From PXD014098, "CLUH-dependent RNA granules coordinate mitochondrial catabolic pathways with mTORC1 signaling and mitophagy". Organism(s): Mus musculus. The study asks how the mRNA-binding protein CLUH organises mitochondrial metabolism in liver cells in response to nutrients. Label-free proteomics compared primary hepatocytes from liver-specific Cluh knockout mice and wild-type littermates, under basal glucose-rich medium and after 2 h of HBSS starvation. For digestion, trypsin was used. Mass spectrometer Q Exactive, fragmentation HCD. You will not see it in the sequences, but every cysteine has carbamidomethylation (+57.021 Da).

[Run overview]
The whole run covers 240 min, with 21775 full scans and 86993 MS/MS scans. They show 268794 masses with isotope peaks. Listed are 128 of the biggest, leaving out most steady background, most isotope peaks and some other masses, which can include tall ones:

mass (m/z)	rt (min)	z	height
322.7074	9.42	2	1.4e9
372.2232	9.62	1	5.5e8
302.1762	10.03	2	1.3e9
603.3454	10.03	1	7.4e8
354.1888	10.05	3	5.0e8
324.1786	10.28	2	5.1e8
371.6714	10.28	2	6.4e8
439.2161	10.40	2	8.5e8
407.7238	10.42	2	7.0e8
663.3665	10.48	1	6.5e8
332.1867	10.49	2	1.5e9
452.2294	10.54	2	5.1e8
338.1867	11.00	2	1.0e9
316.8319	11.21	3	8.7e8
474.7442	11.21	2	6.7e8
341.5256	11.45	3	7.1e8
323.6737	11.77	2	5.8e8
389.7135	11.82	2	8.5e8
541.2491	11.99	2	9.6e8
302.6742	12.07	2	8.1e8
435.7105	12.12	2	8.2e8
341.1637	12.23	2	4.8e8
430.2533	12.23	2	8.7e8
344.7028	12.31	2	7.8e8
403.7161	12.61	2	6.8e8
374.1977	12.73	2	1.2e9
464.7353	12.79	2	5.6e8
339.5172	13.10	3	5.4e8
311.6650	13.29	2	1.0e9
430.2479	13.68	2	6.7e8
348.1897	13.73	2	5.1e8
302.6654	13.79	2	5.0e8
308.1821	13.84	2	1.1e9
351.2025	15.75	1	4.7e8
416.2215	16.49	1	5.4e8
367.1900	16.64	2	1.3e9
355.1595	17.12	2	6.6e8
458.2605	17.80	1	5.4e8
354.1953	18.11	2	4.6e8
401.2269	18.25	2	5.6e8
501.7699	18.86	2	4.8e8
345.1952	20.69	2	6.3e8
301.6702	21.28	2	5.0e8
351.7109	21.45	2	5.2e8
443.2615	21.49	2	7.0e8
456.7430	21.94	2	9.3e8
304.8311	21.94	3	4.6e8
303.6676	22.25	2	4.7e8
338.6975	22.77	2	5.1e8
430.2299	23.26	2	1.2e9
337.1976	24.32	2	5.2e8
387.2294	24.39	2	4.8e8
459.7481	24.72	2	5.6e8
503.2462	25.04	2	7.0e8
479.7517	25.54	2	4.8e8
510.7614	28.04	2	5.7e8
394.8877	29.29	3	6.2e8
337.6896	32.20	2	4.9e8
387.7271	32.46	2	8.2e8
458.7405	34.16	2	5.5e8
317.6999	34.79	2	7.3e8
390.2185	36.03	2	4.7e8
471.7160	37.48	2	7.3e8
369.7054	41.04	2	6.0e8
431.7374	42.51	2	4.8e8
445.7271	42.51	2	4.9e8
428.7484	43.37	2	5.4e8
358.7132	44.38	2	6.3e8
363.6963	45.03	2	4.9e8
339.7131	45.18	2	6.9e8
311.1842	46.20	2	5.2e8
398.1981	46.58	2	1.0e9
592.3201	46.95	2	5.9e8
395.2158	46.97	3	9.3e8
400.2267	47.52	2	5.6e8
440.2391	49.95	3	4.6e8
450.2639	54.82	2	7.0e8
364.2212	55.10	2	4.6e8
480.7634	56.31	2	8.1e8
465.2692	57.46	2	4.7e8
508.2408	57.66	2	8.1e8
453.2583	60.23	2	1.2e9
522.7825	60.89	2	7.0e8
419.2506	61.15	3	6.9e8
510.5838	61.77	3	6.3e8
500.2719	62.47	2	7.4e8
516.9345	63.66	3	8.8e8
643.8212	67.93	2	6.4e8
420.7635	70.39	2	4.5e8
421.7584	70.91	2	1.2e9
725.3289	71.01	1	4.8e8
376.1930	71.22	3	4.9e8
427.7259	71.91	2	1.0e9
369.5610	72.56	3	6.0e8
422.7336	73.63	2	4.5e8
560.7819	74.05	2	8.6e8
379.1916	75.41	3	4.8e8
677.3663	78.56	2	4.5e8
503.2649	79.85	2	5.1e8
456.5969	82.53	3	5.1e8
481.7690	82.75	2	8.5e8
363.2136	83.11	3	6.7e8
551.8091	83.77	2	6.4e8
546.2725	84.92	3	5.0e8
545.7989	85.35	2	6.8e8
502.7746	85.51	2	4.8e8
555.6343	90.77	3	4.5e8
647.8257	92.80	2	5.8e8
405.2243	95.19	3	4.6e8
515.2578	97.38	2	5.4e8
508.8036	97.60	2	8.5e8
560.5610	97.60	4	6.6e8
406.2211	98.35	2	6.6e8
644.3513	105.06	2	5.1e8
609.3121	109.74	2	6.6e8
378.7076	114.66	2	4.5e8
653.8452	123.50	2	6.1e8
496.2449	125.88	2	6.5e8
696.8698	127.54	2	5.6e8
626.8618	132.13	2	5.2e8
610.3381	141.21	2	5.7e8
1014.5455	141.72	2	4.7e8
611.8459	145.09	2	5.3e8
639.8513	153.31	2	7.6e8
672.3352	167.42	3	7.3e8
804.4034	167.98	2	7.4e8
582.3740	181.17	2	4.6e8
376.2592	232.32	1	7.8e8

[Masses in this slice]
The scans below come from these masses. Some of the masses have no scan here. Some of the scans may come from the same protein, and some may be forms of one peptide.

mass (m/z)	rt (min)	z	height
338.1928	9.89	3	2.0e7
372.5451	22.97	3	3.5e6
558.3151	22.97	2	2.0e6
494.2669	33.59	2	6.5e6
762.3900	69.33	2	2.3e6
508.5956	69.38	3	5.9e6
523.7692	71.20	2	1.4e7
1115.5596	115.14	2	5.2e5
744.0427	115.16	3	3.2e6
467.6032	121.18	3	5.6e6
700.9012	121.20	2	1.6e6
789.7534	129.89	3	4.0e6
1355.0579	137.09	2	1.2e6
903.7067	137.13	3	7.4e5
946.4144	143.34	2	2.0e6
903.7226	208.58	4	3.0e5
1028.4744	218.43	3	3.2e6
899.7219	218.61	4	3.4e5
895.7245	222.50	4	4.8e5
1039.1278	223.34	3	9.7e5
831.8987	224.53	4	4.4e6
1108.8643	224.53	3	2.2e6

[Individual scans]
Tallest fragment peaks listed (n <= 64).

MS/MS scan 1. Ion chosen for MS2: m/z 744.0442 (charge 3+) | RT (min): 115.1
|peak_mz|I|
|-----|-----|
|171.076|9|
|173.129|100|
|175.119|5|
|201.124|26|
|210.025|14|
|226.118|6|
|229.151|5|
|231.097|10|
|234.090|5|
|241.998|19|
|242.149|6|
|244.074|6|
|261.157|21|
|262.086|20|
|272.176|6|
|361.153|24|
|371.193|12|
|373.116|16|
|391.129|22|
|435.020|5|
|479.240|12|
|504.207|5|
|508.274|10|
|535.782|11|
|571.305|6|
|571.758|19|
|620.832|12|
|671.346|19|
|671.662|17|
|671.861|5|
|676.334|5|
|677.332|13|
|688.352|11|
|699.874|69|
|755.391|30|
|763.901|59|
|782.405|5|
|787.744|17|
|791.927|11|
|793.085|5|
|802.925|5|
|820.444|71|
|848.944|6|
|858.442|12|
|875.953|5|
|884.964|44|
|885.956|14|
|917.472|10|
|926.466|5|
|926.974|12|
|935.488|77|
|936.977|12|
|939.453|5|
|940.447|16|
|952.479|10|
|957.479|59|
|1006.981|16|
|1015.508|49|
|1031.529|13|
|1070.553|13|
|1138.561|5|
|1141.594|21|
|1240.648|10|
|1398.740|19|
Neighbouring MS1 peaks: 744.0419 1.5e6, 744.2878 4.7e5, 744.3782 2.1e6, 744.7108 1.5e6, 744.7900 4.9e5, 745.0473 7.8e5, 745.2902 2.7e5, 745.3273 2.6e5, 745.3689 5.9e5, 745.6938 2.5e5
Best candidate: SLCTELQGTVAIPRNAEENK
How sure: secure, 99%
Next best: none
Peak annotations:
- y2, 261.16
- y8, 957.48
- y8++, 479.24
- y9, 1070.55
- y9++, 535.78
- y10, 1141.59
- y10++, 571.31
- y11, 1240.65
- y11++, 620.83
- y13, 1398.74
- y13++, 699.87
- y15++, 820.44
- y16++, 884.96
- y17++, 935.49
- y18++, 1015.51
- b2, 201.12
- b3, 361.15
- b14++, 763.90
- y8-H2O, 939.45
- y8-NH3, 940.45
- y16-H2O++, 875.95
- y17-H2O++, 926.47
- y17-NH3++, 926.97
- y18-NH3++, 1006.98
- b14-NH3++, 755.39
- a2, 173.13
- int. TE, 231.10
- int. CT-CO, 234.09
- int. LQ, 242.15
- int. CT-H2O, 244.07
- int. CT, 262.09
- int. ELQ, 371.19
- int. CTE-H2O, 373.12
- int. CTE, 391.13

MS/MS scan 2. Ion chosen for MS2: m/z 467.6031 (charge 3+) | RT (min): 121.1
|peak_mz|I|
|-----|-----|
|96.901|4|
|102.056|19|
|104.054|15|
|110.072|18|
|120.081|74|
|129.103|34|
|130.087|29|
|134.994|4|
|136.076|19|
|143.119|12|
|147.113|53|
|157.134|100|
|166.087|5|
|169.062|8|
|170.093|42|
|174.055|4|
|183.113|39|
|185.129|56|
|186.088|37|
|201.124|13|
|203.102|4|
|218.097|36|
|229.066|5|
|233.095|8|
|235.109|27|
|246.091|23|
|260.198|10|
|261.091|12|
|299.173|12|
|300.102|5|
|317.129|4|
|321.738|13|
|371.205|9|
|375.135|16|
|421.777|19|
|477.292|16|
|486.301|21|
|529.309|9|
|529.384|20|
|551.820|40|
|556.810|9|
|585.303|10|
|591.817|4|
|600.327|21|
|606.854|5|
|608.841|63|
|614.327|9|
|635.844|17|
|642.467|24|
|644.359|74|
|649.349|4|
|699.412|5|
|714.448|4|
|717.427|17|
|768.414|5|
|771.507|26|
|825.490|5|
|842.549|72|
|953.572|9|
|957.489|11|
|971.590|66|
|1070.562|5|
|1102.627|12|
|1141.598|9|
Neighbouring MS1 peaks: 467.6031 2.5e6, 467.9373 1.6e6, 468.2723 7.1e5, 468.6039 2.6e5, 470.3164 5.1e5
Best candidate: LANMEAEIRILK
How sure: secure, 99%
Next best: none
Peak annotations:
- y1, 147.11
- y2, 260.20
- y4, 529.38
- y5, 642.47
- y5++, 321.74
- y6, 771.51
- y7, 842.55
- y7++, 421.78
- y8, 971.59
- y8++, 486.30
- y9, 1102.63
- y9++, 551.82
- y10++, 608.84
- y11++, 644.36
- b2, 185.13
- b3, 299.17
- b10, 1141.60
- y1-H2O, 129.10
- y1-NH3, 130.09
- y8-H2O, 953.57
- y8-H2O++, 477.29
- y10-NH3++, 600.33
- y11-NH3++, 635.84
- a2, 157.13
- int. AN, 186.09
- int. NM-CO, 218.10
- int. ME-CO, 233.10
- int. NM, 246.09
- int. ME, 261.09
- int. ANM, 317.13
- int. NME, 375.14
- Imm-E, 102.06
- Imm-M, 104.05

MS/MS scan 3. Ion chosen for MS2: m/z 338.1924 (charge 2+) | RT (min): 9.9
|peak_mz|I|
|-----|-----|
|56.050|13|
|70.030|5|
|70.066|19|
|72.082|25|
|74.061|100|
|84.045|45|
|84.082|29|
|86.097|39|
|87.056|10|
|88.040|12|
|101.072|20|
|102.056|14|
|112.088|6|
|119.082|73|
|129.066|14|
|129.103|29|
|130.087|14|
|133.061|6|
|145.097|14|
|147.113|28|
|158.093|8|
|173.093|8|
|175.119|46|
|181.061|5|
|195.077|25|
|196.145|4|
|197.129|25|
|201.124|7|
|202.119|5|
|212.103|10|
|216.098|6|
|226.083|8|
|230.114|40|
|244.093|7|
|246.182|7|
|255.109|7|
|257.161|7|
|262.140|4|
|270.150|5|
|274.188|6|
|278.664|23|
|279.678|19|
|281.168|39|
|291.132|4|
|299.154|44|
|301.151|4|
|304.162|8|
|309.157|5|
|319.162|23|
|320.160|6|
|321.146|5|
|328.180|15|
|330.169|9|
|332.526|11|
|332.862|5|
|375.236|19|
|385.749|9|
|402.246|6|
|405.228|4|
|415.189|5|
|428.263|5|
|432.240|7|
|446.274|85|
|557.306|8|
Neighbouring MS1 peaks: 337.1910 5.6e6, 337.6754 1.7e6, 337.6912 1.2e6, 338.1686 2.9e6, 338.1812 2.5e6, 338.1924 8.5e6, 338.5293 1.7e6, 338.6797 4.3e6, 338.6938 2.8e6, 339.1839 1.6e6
Best candidate: no reliable match

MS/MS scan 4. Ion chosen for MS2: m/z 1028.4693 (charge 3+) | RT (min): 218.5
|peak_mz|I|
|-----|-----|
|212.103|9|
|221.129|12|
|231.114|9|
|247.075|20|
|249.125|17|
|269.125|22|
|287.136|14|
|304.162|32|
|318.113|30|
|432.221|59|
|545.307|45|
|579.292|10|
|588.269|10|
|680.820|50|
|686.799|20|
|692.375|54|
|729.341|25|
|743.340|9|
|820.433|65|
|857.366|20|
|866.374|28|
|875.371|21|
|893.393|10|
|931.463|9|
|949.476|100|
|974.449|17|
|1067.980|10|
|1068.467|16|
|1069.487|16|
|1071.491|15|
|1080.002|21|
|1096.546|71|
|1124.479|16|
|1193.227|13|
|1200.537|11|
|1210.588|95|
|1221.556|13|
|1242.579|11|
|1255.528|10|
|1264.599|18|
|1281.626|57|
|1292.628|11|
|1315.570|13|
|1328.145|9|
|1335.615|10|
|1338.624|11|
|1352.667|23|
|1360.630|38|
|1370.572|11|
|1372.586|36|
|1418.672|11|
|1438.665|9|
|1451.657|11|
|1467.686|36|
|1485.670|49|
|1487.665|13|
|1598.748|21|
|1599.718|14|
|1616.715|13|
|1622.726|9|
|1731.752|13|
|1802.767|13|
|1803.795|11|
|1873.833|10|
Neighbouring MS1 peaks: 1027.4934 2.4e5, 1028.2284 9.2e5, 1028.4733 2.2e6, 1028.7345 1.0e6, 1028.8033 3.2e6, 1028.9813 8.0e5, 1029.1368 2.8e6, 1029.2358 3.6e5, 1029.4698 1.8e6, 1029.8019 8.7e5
Best candidate: FTLDCTHPVEDGIMDAANFEQFLQER
How sure: secure, 99%
Next best: none
Peak annotations:
- y2, 304.16
- y3, 432.22
- y4, 545.31
- y5, 692.38
- y6, 820.43
- y7, 949.48
- y8, 1096.55
- y9, 1210.59
- y10, 1281.63
- y11, 1352.67
- y12, 1467.69
- b2, 249.13
- b7, 875.37
- b9, 1071.49
- b10, 1200.54
- b11, 1315.57
- b12, 1372.59
- b12++, 686.80
- b13, 1485.67
- b13++, 743.34
- b14, 1616.72
- b15, 1731.75
- b15++, 866.37
- b16, 1802.77
- y2-NH3, 287.14
- y7-H2O, 931.46
- y10-NH3, 1264.60
- b2-H2O, 231.11
- b7-H2O, 857.37
- a2, 221.13
- int. MD, 247.08
- int. MDA, 318.11

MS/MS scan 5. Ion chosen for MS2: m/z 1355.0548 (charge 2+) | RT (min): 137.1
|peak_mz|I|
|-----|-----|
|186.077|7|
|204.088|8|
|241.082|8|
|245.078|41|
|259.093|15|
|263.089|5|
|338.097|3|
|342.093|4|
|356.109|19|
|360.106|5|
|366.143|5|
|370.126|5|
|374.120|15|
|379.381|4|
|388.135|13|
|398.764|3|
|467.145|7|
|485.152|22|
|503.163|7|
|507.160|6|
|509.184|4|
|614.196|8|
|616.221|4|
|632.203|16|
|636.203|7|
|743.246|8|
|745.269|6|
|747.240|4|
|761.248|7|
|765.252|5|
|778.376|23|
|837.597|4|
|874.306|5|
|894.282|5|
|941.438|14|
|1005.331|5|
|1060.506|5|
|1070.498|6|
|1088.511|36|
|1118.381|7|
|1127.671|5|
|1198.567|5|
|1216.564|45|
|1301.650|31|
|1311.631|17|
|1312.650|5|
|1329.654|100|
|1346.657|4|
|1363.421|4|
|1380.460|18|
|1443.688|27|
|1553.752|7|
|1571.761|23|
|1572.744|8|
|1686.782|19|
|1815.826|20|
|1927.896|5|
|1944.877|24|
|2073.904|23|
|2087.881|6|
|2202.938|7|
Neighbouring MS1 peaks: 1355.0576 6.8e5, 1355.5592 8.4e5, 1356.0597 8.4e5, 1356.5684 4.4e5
Best candidate: ESYELRYFQINQDEEEEEDED
How sure: secure, 99%
Next best: none
Peak annotations:
- y2, 263.09
- y4, 507.16
- y5, 636.20
- y6, 765.25
- y7, 894.28
- y11, 1380.46
- b4, 509.18
- b6, 778.38
- b7, 941.44
- b8, 1088.51
- b9, 1216.56
- b10, 1329.65
- b11, 1443.69
- b12, 1571.76
- b13, 1686.78
- b14, 1815.83
- b15, 1944.88
- b16, 2073.90
- b17, 2202.94
- y2-H2O, 245.08
- y3-H2O, 360.11
- y6-H2O, 747.24
- y8-H2O, 1005.33
- y11-NH3, 1363.42
- b8-H2O, 1070.50
- b9-H2O, 1198.57
- b10-H2O, 1311.63
- b12-H2O, 1553.75
- a10, 1301.65
- int. EE-H2O, 241.08
- int. EE, 259.09
- int. DEE-H2O, 356.11
- int. EEE-H2O, 370.13
- int. DEE, 374.12
- int. EEE, 388.14
- int. DEEE, 503.16

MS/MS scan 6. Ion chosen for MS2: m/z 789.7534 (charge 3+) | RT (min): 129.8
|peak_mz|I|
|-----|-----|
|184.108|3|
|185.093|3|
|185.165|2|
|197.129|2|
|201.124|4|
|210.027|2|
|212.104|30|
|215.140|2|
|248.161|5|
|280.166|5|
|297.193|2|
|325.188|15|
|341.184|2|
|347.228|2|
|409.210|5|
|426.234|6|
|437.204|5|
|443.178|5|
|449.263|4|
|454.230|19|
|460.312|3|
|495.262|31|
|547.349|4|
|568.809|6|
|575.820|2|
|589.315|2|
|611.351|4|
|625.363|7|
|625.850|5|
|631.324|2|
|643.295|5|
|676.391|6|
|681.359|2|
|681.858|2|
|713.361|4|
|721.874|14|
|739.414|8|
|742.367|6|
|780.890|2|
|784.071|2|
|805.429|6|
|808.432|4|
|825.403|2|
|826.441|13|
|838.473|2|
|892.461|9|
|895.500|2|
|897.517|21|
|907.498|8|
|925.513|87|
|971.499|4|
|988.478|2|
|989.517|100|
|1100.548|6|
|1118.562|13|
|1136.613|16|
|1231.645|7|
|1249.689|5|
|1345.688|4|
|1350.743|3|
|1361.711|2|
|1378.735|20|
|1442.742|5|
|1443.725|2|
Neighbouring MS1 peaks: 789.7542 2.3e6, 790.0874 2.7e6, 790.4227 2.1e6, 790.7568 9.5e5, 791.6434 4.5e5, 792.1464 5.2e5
Best candidate: SPVLRADSVPNLEPSEESLVTK
How sure: secure, 99%
Next best: none
Peak annotations:
- y2, 248.16
- y3, 347.23
- y4, 460.31
- y5, 547.35
- y6, 676.39
- y7, 805.43
- y8, 892.46
- y9, 989.52
- y9++, 495.26
- y10, 1118.56
- y11, 1231.65
- y12, 1345.69
- y13, 1442.74
- y13++, 721.87
- b2, 185.09
- b7, 739.41
- b8, 826.44
- b9, 925.51
- b11, 1136.61
- b11++, 568.81
- b12, 1249.69
- b13, 1378.74
- y9-H2O, 971.50
- y10-H2O, 1100.55
- y13-NH3++, 713.36
- b8-H2O, 808.43
- b9-H2O, 907.50
- b13-NH3, 1361.71
- b13-NH3++, 681.36
- a9, 897.52
- a13, 1350.74
- parent-NH3+++, 784.07
- int. PN-CO, 184.11
- int. PV, 197.13
- int. SL, 201.12
- int. PN, 212.10
- int. PNL, 325.19
- int. EPSE, 443.18
- int. PNLE, 454.23
- int. PSEESL, 643.30
- b13-NH3++ 13C, 681.86

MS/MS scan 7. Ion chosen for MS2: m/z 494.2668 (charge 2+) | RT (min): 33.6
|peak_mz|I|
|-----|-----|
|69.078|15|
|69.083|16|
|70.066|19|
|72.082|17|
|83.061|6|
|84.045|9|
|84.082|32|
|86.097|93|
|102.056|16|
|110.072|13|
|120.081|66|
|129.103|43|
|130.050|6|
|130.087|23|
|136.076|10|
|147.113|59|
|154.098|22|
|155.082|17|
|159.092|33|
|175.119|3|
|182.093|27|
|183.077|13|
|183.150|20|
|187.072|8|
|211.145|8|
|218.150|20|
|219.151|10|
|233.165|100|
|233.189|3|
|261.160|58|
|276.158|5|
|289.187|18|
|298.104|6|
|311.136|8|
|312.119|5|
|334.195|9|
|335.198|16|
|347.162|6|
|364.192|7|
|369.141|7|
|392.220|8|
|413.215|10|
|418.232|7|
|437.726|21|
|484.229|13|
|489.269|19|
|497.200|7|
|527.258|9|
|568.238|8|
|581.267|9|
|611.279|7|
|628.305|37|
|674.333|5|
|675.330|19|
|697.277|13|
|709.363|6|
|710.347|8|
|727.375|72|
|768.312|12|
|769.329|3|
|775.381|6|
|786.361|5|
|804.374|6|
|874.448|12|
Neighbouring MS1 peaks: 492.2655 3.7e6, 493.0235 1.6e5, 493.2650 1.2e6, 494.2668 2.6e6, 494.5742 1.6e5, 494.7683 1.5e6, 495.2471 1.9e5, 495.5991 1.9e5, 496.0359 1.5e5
Best candidate: LFVTNHEK
How sure: secure, 99%
Next best: none
Peak annotations:
- y1, 147.11
- y2, 276.16
- y3, 413.22
- y4, 527.26
- y5, 628.31
- y6, 727.38
- y6++, 364.19
- y7, 874.45
- y7++, 437.73
- b2, 261.16
- y1-H2O, 129.10
- y1-NH3, 130.09
- y5-NH3, 611.28
- y6-H2O, 709.36
- y6-NH3, 710.35
- a2, 233.17
- Imm-V, 72.08
- Imm-E-H2O, 84.05
- Imm-K-NH3, 84.08
- Imm-L/I, 86.10
- Imm-E, 102.06
- Imm-H, 110.07
- Imm-F, 120.08

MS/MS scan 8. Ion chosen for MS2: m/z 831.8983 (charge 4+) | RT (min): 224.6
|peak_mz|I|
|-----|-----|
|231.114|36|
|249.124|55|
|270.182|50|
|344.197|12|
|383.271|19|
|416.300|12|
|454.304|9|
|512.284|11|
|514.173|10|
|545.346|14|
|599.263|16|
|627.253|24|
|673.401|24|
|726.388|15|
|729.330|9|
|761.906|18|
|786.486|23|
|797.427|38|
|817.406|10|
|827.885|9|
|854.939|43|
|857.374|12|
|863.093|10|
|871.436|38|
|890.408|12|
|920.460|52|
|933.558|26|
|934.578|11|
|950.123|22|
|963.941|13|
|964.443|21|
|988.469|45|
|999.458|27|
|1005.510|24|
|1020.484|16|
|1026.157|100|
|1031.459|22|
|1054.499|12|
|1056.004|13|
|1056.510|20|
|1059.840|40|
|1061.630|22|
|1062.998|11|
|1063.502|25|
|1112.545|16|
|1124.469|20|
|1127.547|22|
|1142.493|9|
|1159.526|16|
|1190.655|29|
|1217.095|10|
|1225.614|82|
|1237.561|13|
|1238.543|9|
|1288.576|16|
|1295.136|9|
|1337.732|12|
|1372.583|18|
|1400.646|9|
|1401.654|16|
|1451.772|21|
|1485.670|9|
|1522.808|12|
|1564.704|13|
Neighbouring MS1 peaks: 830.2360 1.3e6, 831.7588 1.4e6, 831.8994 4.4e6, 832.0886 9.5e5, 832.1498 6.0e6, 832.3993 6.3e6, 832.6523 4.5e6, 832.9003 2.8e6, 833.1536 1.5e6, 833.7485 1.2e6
Relative to scan 4, this peptide measures about 241.18 Da heavier. Recurring here: that scan's b2, b12 and b13. Moved by the same mass: that scan's y2 to 545.35 (y4 here), y3 to 673.40 (y5 here), y4 to 786.49 (y6 here), y5 to 933.56 (y7 here), y7 to 1190.66 (y9 here).
Best candidate: FTLDCTHPVEDGIMDAANFEQFLQERIK
How sure: secure, 99%
Next best: none
Peak annotations:
- y3, 416.30
- y4, 545.35
- y5, 673.40
- y6, 786.49
- y7, 933.56
- y9, 1190.66
- y10, 1337.73
- y11, 1451.77
- y11++, 726.39
- y12, 1522.81
- y12++, 761.91
- y13++, 797.43
- y14++, 854.94
- y15++, 920.46
- y17++, 1005.51
- y19++, 1127.55
- y21++, 1225.61
- y21+++, 817.41
- y22+++, 863.09
- y24+++, 950.12
- y25+++, 988.47
- y26+++, 1026.16
- y27+++, 1059.84
- b2, 249.12
- b12, 1372.58
- b13, 1485.67
- y21-NH3++, 1217.10
- b2-H2O, 231.11
- b3-H2O, 344.20
- b7-H2O, 857.37
- int. DCTH, 514.17

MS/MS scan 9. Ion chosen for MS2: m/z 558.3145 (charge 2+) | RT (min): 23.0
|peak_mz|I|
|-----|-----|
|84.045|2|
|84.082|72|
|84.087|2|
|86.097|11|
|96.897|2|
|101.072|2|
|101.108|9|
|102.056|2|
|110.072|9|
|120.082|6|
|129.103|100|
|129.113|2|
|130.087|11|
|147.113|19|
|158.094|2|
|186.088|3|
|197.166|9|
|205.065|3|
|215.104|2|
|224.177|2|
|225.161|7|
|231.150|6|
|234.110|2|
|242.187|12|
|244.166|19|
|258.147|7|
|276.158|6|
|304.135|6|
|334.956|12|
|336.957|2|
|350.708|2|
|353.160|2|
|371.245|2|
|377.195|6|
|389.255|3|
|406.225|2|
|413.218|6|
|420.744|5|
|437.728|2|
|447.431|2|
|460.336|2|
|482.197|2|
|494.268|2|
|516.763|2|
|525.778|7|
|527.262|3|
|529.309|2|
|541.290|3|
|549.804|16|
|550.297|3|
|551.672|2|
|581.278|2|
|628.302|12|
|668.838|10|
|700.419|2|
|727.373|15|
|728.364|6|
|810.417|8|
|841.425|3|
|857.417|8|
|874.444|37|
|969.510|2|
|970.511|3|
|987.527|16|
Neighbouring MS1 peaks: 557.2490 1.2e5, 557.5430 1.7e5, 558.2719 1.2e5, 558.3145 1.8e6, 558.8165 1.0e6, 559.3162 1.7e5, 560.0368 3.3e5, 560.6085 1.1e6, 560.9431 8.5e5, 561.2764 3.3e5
Compared with scan 7, this peptide measures about 128.10 Da heavier. The peaks in common include that scan's y1, y2, y3, y4, y5, y6, y7 and y7++. Moved by the same mass: scan 7's b2 to 389.26 (b3 here).
Best candidate: KLFVTNHEK
How sure: secure, 99%
Next best: none
Peak annotations:
- y1, 147.11
- y2, 276.16
- y3, 413.22
- y4, 527.26
- y5, 628.30
- y6, 727.37
- y7, 874.44
- y7++, 437.73
- y8, 987.53
- y8++, 494.27
- b2, 242.19
- b3, 389.26
- b7++, 420.74
- b8, 969.51
- y1-H2O, 129.10
- y1-NH3, 130.09
- y2-H2O, 258.15
- y7-NH3, 857.42
- y8-NH3, 970.51
- b2-H2O, 224.18
- b2-NH3, 225.16
- b3-H2O, 371.25
- a1, 101.11
- parent-NH3++, 549.80
- int. TNH, 353.16
- int. TNHE, 482.20
- Imm-E-H2O, 84.05
- Imm-K-NH3, 84.08
- Imm-L/I, 86.10
- Imm-E, 102.06
- Imm-H, 110.07
- Imm-F, 120.08

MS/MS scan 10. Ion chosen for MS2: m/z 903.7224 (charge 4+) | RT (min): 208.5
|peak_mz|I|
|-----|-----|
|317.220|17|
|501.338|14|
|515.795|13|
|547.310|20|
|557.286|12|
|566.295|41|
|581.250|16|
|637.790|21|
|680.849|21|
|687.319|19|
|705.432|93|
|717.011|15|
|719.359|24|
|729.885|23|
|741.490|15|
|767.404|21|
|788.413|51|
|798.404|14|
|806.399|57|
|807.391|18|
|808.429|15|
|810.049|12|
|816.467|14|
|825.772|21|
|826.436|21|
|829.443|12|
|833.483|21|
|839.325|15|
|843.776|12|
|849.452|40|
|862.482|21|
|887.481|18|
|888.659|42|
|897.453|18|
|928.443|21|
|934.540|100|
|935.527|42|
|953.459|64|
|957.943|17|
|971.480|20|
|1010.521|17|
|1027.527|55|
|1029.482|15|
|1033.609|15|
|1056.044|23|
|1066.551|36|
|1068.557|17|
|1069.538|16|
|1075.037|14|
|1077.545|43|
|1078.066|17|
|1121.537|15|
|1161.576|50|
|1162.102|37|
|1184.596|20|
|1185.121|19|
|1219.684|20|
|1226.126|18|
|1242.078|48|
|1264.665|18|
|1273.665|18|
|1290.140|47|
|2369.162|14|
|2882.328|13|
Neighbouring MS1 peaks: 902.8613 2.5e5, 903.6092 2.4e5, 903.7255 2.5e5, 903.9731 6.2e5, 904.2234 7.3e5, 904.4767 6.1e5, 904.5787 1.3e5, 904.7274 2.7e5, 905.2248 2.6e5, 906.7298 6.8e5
Best candidate: M[Oxidation]VCM[Oxidation]REPPQLVLGLHFLGPNAGEVTQGFALGIK
How sure: probable, 90%
Next best: none
Peak annotations:
- y3, 317.22
- y5, 501.34
- y7, 705.43
- y8, 833.48
- y9, 934.54
- y10, 1033.61
- y12, 1219.68
- b6, 839.33
- b9++, 581.25
- b10++, 637.79
- b11++, 687.32
- b15++, 897.45
- b17++, 1027.53
- b18++, 1056.04
- b20++, 1161.58
- b21+++, 798.40
- b23++, 1290.14
- y8-NH3, 816.47

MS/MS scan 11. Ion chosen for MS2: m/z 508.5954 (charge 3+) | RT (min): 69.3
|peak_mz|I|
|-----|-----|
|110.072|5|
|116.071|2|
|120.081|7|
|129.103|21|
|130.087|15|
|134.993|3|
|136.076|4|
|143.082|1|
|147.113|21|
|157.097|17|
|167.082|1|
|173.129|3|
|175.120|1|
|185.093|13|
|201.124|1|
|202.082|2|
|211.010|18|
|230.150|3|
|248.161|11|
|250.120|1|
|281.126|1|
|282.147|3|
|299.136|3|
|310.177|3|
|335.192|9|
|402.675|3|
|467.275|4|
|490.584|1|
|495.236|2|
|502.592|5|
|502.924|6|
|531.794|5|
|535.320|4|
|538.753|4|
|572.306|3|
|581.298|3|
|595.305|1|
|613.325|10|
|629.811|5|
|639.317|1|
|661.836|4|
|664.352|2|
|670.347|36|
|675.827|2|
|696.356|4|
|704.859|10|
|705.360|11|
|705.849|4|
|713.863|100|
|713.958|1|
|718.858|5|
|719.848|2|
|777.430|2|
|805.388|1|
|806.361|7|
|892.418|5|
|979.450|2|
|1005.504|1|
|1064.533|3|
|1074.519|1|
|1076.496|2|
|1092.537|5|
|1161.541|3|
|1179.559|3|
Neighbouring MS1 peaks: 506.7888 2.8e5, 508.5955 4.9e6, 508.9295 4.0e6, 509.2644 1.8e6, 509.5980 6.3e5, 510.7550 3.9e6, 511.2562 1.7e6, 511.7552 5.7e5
Best candidate: SPTGSTASRGSTVSTK
How sure: probable, 90%
Next best: PSNYERLESLSTK [outside chance, 5%]
The evidence is split between these peptides.
Peak annotations (first sequence):
- y1, 147.11
- y2, 248.16
- y3, 335.19
- y14++, 670.35
- b2, 185.09
- b11++, 495.24
- y1-H2O, 129.10
- y1-NH3, 130.09
- y2-H2O, 230.15
- y2-NH3++, 116.07
- y14-NH3++, 661.84
- b2-H2O, 167.08
- b14-H2O++, 629.81
- a2, 157.10
- parent-H2O+++, 502.59
- parent-NH3+++, 502.92

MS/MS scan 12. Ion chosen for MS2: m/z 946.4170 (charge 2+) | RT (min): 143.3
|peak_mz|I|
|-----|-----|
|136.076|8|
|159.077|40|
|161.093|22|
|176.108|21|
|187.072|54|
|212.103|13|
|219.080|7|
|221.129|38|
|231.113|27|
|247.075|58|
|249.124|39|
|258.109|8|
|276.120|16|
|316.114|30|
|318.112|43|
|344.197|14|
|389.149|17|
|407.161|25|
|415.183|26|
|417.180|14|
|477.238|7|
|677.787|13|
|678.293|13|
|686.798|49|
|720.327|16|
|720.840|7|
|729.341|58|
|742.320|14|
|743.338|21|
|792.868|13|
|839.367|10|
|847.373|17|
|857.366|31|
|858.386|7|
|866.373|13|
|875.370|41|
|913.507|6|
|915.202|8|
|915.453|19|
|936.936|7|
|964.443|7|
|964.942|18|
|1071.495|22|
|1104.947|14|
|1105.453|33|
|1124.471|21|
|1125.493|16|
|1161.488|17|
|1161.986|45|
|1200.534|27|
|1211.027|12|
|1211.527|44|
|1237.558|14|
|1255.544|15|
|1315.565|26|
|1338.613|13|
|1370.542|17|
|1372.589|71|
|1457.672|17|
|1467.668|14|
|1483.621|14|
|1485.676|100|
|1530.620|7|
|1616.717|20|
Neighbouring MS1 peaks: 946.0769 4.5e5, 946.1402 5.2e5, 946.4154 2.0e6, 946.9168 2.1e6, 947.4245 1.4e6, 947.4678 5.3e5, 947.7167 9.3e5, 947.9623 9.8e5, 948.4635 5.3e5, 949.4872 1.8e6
Against scan 4, this peptide measures about 1191.57 Da lighter. Shared peaks include scan 4's b10, b11, b12, b12++, b13, b13++, b14 and b15++. Moved by the same mass: that scan's y12 to 276.12 (y3 here).
Best candidate: FTLDCTHPVEDGIMDAA
How sure: secure, 99%
Next best: none
Peak annotations:
- y2, 161.09
- y3, 276.12
- y4, 407.16
- y14, 1530.62
- b2, 249.12
- b4, 477.24
- b7, 875.37
- b9, 1071.50
- b10, 1200.53
- b11, 1315.57
- b12, 1372.59
- b12++, 686.80
- b13, 1485.68
- b13++, 743.34
- b14, 1616.72
- b15++, 866.37
- y3-H2O, 258.11
- y4-H2O, 389.15
- y12-H2O, 1237.56
- b2-H2O, 231.11
- b3-H2O, 344.20
- b7-H2O, 857.37
- b12-H2O++, 677.79
- b13-H2O, 1467.67
- a2, 221.13
- a7, 847.37
- a13, 1457.67
- int. DA-CO, 159.08
- int. DA, 187.07
- int. MD-CO, 219.08
- int. MD, 247.08
- int. MDA, 318.11
- int. EDGI, 415.18
- int. DGIM, 417.18
- b12-H2O++ 13C, 678.29

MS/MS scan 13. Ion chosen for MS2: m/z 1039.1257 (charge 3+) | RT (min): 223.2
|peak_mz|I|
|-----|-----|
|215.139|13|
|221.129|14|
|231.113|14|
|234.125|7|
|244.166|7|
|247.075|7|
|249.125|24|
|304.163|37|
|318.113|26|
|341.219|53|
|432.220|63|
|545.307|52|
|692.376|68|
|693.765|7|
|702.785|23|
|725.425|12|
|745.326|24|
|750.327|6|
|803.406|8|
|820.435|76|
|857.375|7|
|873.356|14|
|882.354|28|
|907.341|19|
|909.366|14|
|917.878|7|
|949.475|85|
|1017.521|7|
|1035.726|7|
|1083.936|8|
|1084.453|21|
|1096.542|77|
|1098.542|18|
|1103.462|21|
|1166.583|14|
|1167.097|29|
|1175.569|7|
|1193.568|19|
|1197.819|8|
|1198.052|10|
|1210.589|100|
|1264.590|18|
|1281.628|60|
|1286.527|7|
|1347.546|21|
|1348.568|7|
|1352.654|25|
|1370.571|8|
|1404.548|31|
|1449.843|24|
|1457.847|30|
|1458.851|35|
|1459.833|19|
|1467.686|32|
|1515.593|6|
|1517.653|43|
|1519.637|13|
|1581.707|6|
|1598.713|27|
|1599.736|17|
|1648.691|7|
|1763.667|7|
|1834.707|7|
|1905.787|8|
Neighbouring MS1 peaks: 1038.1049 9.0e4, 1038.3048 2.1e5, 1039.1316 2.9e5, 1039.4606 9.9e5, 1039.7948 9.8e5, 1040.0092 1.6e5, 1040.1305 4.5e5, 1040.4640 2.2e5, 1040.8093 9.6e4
Best candidate: no confident match

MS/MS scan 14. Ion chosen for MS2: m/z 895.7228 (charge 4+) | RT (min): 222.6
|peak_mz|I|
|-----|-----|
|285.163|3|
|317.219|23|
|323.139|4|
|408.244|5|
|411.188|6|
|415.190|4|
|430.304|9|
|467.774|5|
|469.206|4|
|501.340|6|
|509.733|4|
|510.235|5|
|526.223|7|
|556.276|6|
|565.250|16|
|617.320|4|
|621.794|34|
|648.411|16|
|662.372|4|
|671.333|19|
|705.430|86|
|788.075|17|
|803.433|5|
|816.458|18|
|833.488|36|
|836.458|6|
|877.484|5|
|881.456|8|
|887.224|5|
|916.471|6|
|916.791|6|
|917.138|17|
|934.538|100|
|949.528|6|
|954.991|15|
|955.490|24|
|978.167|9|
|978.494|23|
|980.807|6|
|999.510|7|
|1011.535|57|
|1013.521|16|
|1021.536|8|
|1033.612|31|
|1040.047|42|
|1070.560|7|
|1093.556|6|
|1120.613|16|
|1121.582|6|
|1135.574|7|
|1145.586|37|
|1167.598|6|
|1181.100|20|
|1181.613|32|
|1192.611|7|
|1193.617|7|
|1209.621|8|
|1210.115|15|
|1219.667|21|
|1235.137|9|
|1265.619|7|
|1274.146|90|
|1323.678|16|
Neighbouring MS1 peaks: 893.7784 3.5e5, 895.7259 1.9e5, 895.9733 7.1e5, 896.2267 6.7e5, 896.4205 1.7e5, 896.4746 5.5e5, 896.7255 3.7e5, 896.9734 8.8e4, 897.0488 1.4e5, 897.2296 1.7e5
Compared with scan 10, the neutral mass is about 32.00 Da lighter. Recurring here: that scan's y3, y5, y7, y8, y9, y10 and y12. Shifted by that mass, divided by the ion's charge: scan 10's b9++ to 565.25, b10++ to 621.79, b11++ to 671.33, b15++ to 881.46, b17++ to 1011.54.
Best candidate: MVCMREPPQLVLGLHFLGPNAGEVTQGFALGIK
How sure: secure, 99%
Next best: none
Peak annotations:
- y3, 317.22
- y4, 430.30
- y5, 501.34
- y6, 648.41
- y7, 705.43
- y8, 833.49
- y9, 934.54
- y9++, 467.77
- y10, 1033.61
- y12, 1219.67
- y17++, 836.46
- b9++, 565.25
- b10++, 621.79
- b11++, 671.33
- b15++, 881.46
- b16++, 954.99
- b17++, 1011.54
- b18++, 1040.05
- b20++, 1145.59
- b21++, 1181.10
- b22++, 1209.62
- b23++, 1274.15
- b24++, 1323.68
- b25+++, 916.47
- b27+++, 978.17
- y8-NH3, 816.46
- b23-NH3++, 1265.62
- int. PNAGE, 469.21
- b16++ 13C, 955.49
- b27+++ 13C, 978.49
- b21++ 13C, 1181.61
- b22++ 13C, 1210.12

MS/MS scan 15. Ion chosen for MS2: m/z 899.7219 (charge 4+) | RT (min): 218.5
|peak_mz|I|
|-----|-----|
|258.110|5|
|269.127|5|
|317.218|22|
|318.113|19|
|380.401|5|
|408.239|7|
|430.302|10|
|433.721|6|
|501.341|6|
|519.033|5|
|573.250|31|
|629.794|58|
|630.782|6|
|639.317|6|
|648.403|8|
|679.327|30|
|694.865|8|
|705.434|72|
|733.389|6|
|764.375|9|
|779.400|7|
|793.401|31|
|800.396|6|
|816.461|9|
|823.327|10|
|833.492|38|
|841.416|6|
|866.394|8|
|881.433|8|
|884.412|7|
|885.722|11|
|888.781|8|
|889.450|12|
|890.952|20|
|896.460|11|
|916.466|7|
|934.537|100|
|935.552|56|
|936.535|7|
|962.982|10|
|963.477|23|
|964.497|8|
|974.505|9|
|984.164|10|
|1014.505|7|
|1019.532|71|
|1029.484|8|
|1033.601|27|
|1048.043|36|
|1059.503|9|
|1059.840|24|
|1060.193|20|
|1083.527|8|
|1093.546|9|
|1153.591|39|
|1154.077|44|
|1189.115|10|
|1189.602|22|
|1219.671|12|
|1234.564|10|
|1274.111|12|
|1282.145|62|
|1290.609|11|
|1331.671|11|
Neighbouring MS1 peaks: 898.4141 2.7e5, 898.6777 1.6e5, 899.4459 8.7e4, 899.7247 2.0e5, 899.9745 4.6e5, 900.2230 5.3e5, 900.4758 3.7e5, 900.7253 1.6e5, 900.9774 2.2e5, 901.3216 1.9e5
Relative to scan 10, this peptide measures about 16.00 Da lighter. Recurring here: scan 10's y3, y5, y7, y8, y9, y10 and y12. Shifted by that mass, divided by the ion's charge: that scan's b6 to 823.33, b9++ to 573.25, b10++ to 629.79, b11++ to 679.33, b15++ to 889.45.
Best candidate: MVCM[Oxidation]REPPQLVLGLHFLGPNAGEVTQGFALGIK
How sure: uncertain, 55%
Next best: M[Oxidation]VCMREPPQLVLGLHFLGPNAGEVTQGFALGIK [uncertain, 45%]
Positional isomers that this scan does not fully resolve.
Peak annotations (first sequence):
- y3, 317.22
- y4, 430.30
- y5, 501.34
- y6, 648.40
- y7, 705.43
- y8, 833.49
- y9, 934.54
- y10, 1033.60
- y12, 1219.67
- b6, 823.33
- b9++, 573.25
- b10++, 629.79
- b11++, 679.33
- b13++, 764.38
- b15++, 889.45
- b16++, 962.98
- b17++, 1019.53
- b18++, 1048.04
- b20++, 1153.59
- b21++, 1189.12
- b23++, 1282.15
- b24++, 1331.67
- b26+++, 964.50
- y8-NH3, 816.46
- int. AGE, 258.11
- int. GPN, 269.13

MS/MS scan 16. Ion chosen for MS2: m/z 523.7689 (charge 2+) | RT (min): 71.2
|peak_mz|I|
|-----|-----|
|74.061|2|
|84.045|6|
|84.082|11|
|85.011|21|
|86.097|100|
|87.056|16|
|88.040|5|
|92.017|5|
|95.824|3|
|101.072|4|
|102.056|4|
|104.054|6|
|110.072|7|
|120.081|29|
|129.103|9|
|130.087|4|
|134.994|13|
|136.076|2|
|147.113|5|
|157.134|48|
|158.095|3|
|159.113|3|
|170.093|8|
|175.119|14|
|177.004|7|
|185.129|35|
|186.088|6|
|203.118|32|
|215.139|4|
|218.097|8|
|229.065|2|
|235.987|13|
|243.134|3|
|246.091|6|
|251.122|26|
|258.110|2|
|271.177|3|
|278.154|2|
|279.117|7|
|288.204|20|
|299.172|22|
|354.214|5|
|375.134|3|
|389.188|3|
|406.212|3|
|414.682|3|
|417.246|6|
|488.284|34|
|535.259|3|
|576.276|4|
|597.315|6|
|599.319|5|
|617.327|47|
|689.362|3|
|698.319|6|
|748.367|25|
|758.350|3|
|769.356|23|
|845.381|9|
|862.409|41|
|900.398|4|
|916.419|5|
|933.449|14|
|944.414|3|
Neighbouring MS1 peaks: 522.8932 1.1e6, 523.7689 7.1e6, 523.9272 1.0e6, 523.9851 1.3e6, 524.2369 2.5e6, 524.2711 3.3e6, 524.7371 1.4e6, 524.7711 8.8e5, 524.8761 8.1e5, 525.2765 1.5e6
Relative to scan 2, this peptide measures about 354.26 Da lighter. The peaks in common include scan 2's b2 and b3. Moved by the same mass: scan 2's y4 to 175.12 (y1 here), y5 to 288.20 (y2 here), y6 to 417.25 (y3 here), y7 to 488.28 (y4 here), y8 to 617.33 (y5 here).
Best candidate: LANMEAEIR
How sure: secure, 99%
Next best: none
Peak annotations:
- y1, 175.12
- y2, 288.20
- y3, 417.25
- y4, 488.28
- y5, 617.33
- y6, 748.37
- y7, 862.41
- y8, 933.45
- b2, 185.13
- b3, 299.17
- y1-NH3, 158.10
- y5-H2O, 599.32
- y7-NH3, 845.38
- y8-NH3, 916.42
- a2, 157.13
- a3, 271.18
- int. AN, 186.09
- int. EI-CO, 215.14
- int. NM-CO, 218.10
- int. EI, 243.13
- int. NM, 246.09
- int. NME, 375.13
- Imm-E-H2O, 84.05
- Imm-L/I, 86.10
- Imm-N, 87.06
- Imm-E, 102.06
- Imm-M, 104.05

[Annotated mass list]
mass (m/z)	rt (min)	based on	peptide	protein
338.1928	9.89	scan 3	no label	-
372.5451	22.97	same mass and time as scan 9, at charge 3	KLFVTNHEK	Mbl1
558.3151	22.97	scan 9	KLFVTNHEK	Mbl1
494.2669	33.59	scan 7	LFVTNHEK	Mbl1
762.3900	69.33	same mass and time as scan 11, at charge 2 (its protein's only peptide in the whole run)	SPTGSTASRGSTVSTK	Clasp1 (rests on one peptide)
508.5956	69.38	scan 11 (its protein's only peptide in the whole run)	SPTGSTASRGSTVSTK	Clasp1 (rests on one peptide)
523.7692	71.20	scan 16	LANMEAEIR	Mbl1
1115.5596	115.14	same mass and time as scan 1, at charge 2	SLCTELQGTVAIPRNAEENK	Mbl1
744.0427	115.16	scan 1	SLCTELQGTVAIPRNAEENK	Mbl1
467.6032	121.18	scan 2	LANMEAEIRILK	Mbl1
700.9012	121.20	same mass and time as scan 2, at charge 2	LANMEAEIRILK	Mbl1
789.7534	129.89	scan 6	SPVLRADSVPNLEPSEESLVTK	Lnpk
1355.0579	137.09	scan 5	ESYELRYFQINQDEEEEEDED	Rpl22
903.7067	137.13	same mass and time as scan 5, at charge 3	ESYELRYFQINQDEEEEEDED	Rpl22
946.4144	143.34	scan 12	FTLDCTHPVEDGIMDAA	Rpl22
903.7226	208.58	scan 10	M[Oxidation]VCM[Oxidation]REPPQLVLGLHFLGPNAGEVTQGFALGIK	Txnrd2
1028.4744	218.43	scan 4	FTLDCTHPVEDGIMDAANFEQFLQER	Rpl22
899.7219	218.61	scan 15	MVCM[Oxidation]REPPQLVLGLHFLGPNAGEVTQGFALGIK (site uncertain)	Txnrd2
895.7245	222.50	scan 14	MVCMREPPQLVLGLHFLGPNAGEVTQGFALGIK	Txnrd2
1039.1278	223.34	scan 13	no label	-
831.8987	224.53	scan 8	FTLDCTHPVEDGIMDAANFEQFLQERIK	Rpl22
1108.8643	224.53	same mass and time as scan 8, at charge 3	FTLDCTHPVEDGIMDAANFEQFLQERIK	Rpl22

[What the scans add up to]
- Scans 1, 2, 7, 9 and 16: 5 peptides of Mannose-binding protein A (Mbl1, P39039). These scans cover residues 96-107, 128-136 and 144-163 of its 239 residues.
- Scans 4, 5, 8 and 12: 4 peptides of Large ribosomal subunit protein eL22 (Rpl22, P67984). These scans cover residues 21-48 and 108-128 of its 128 residues.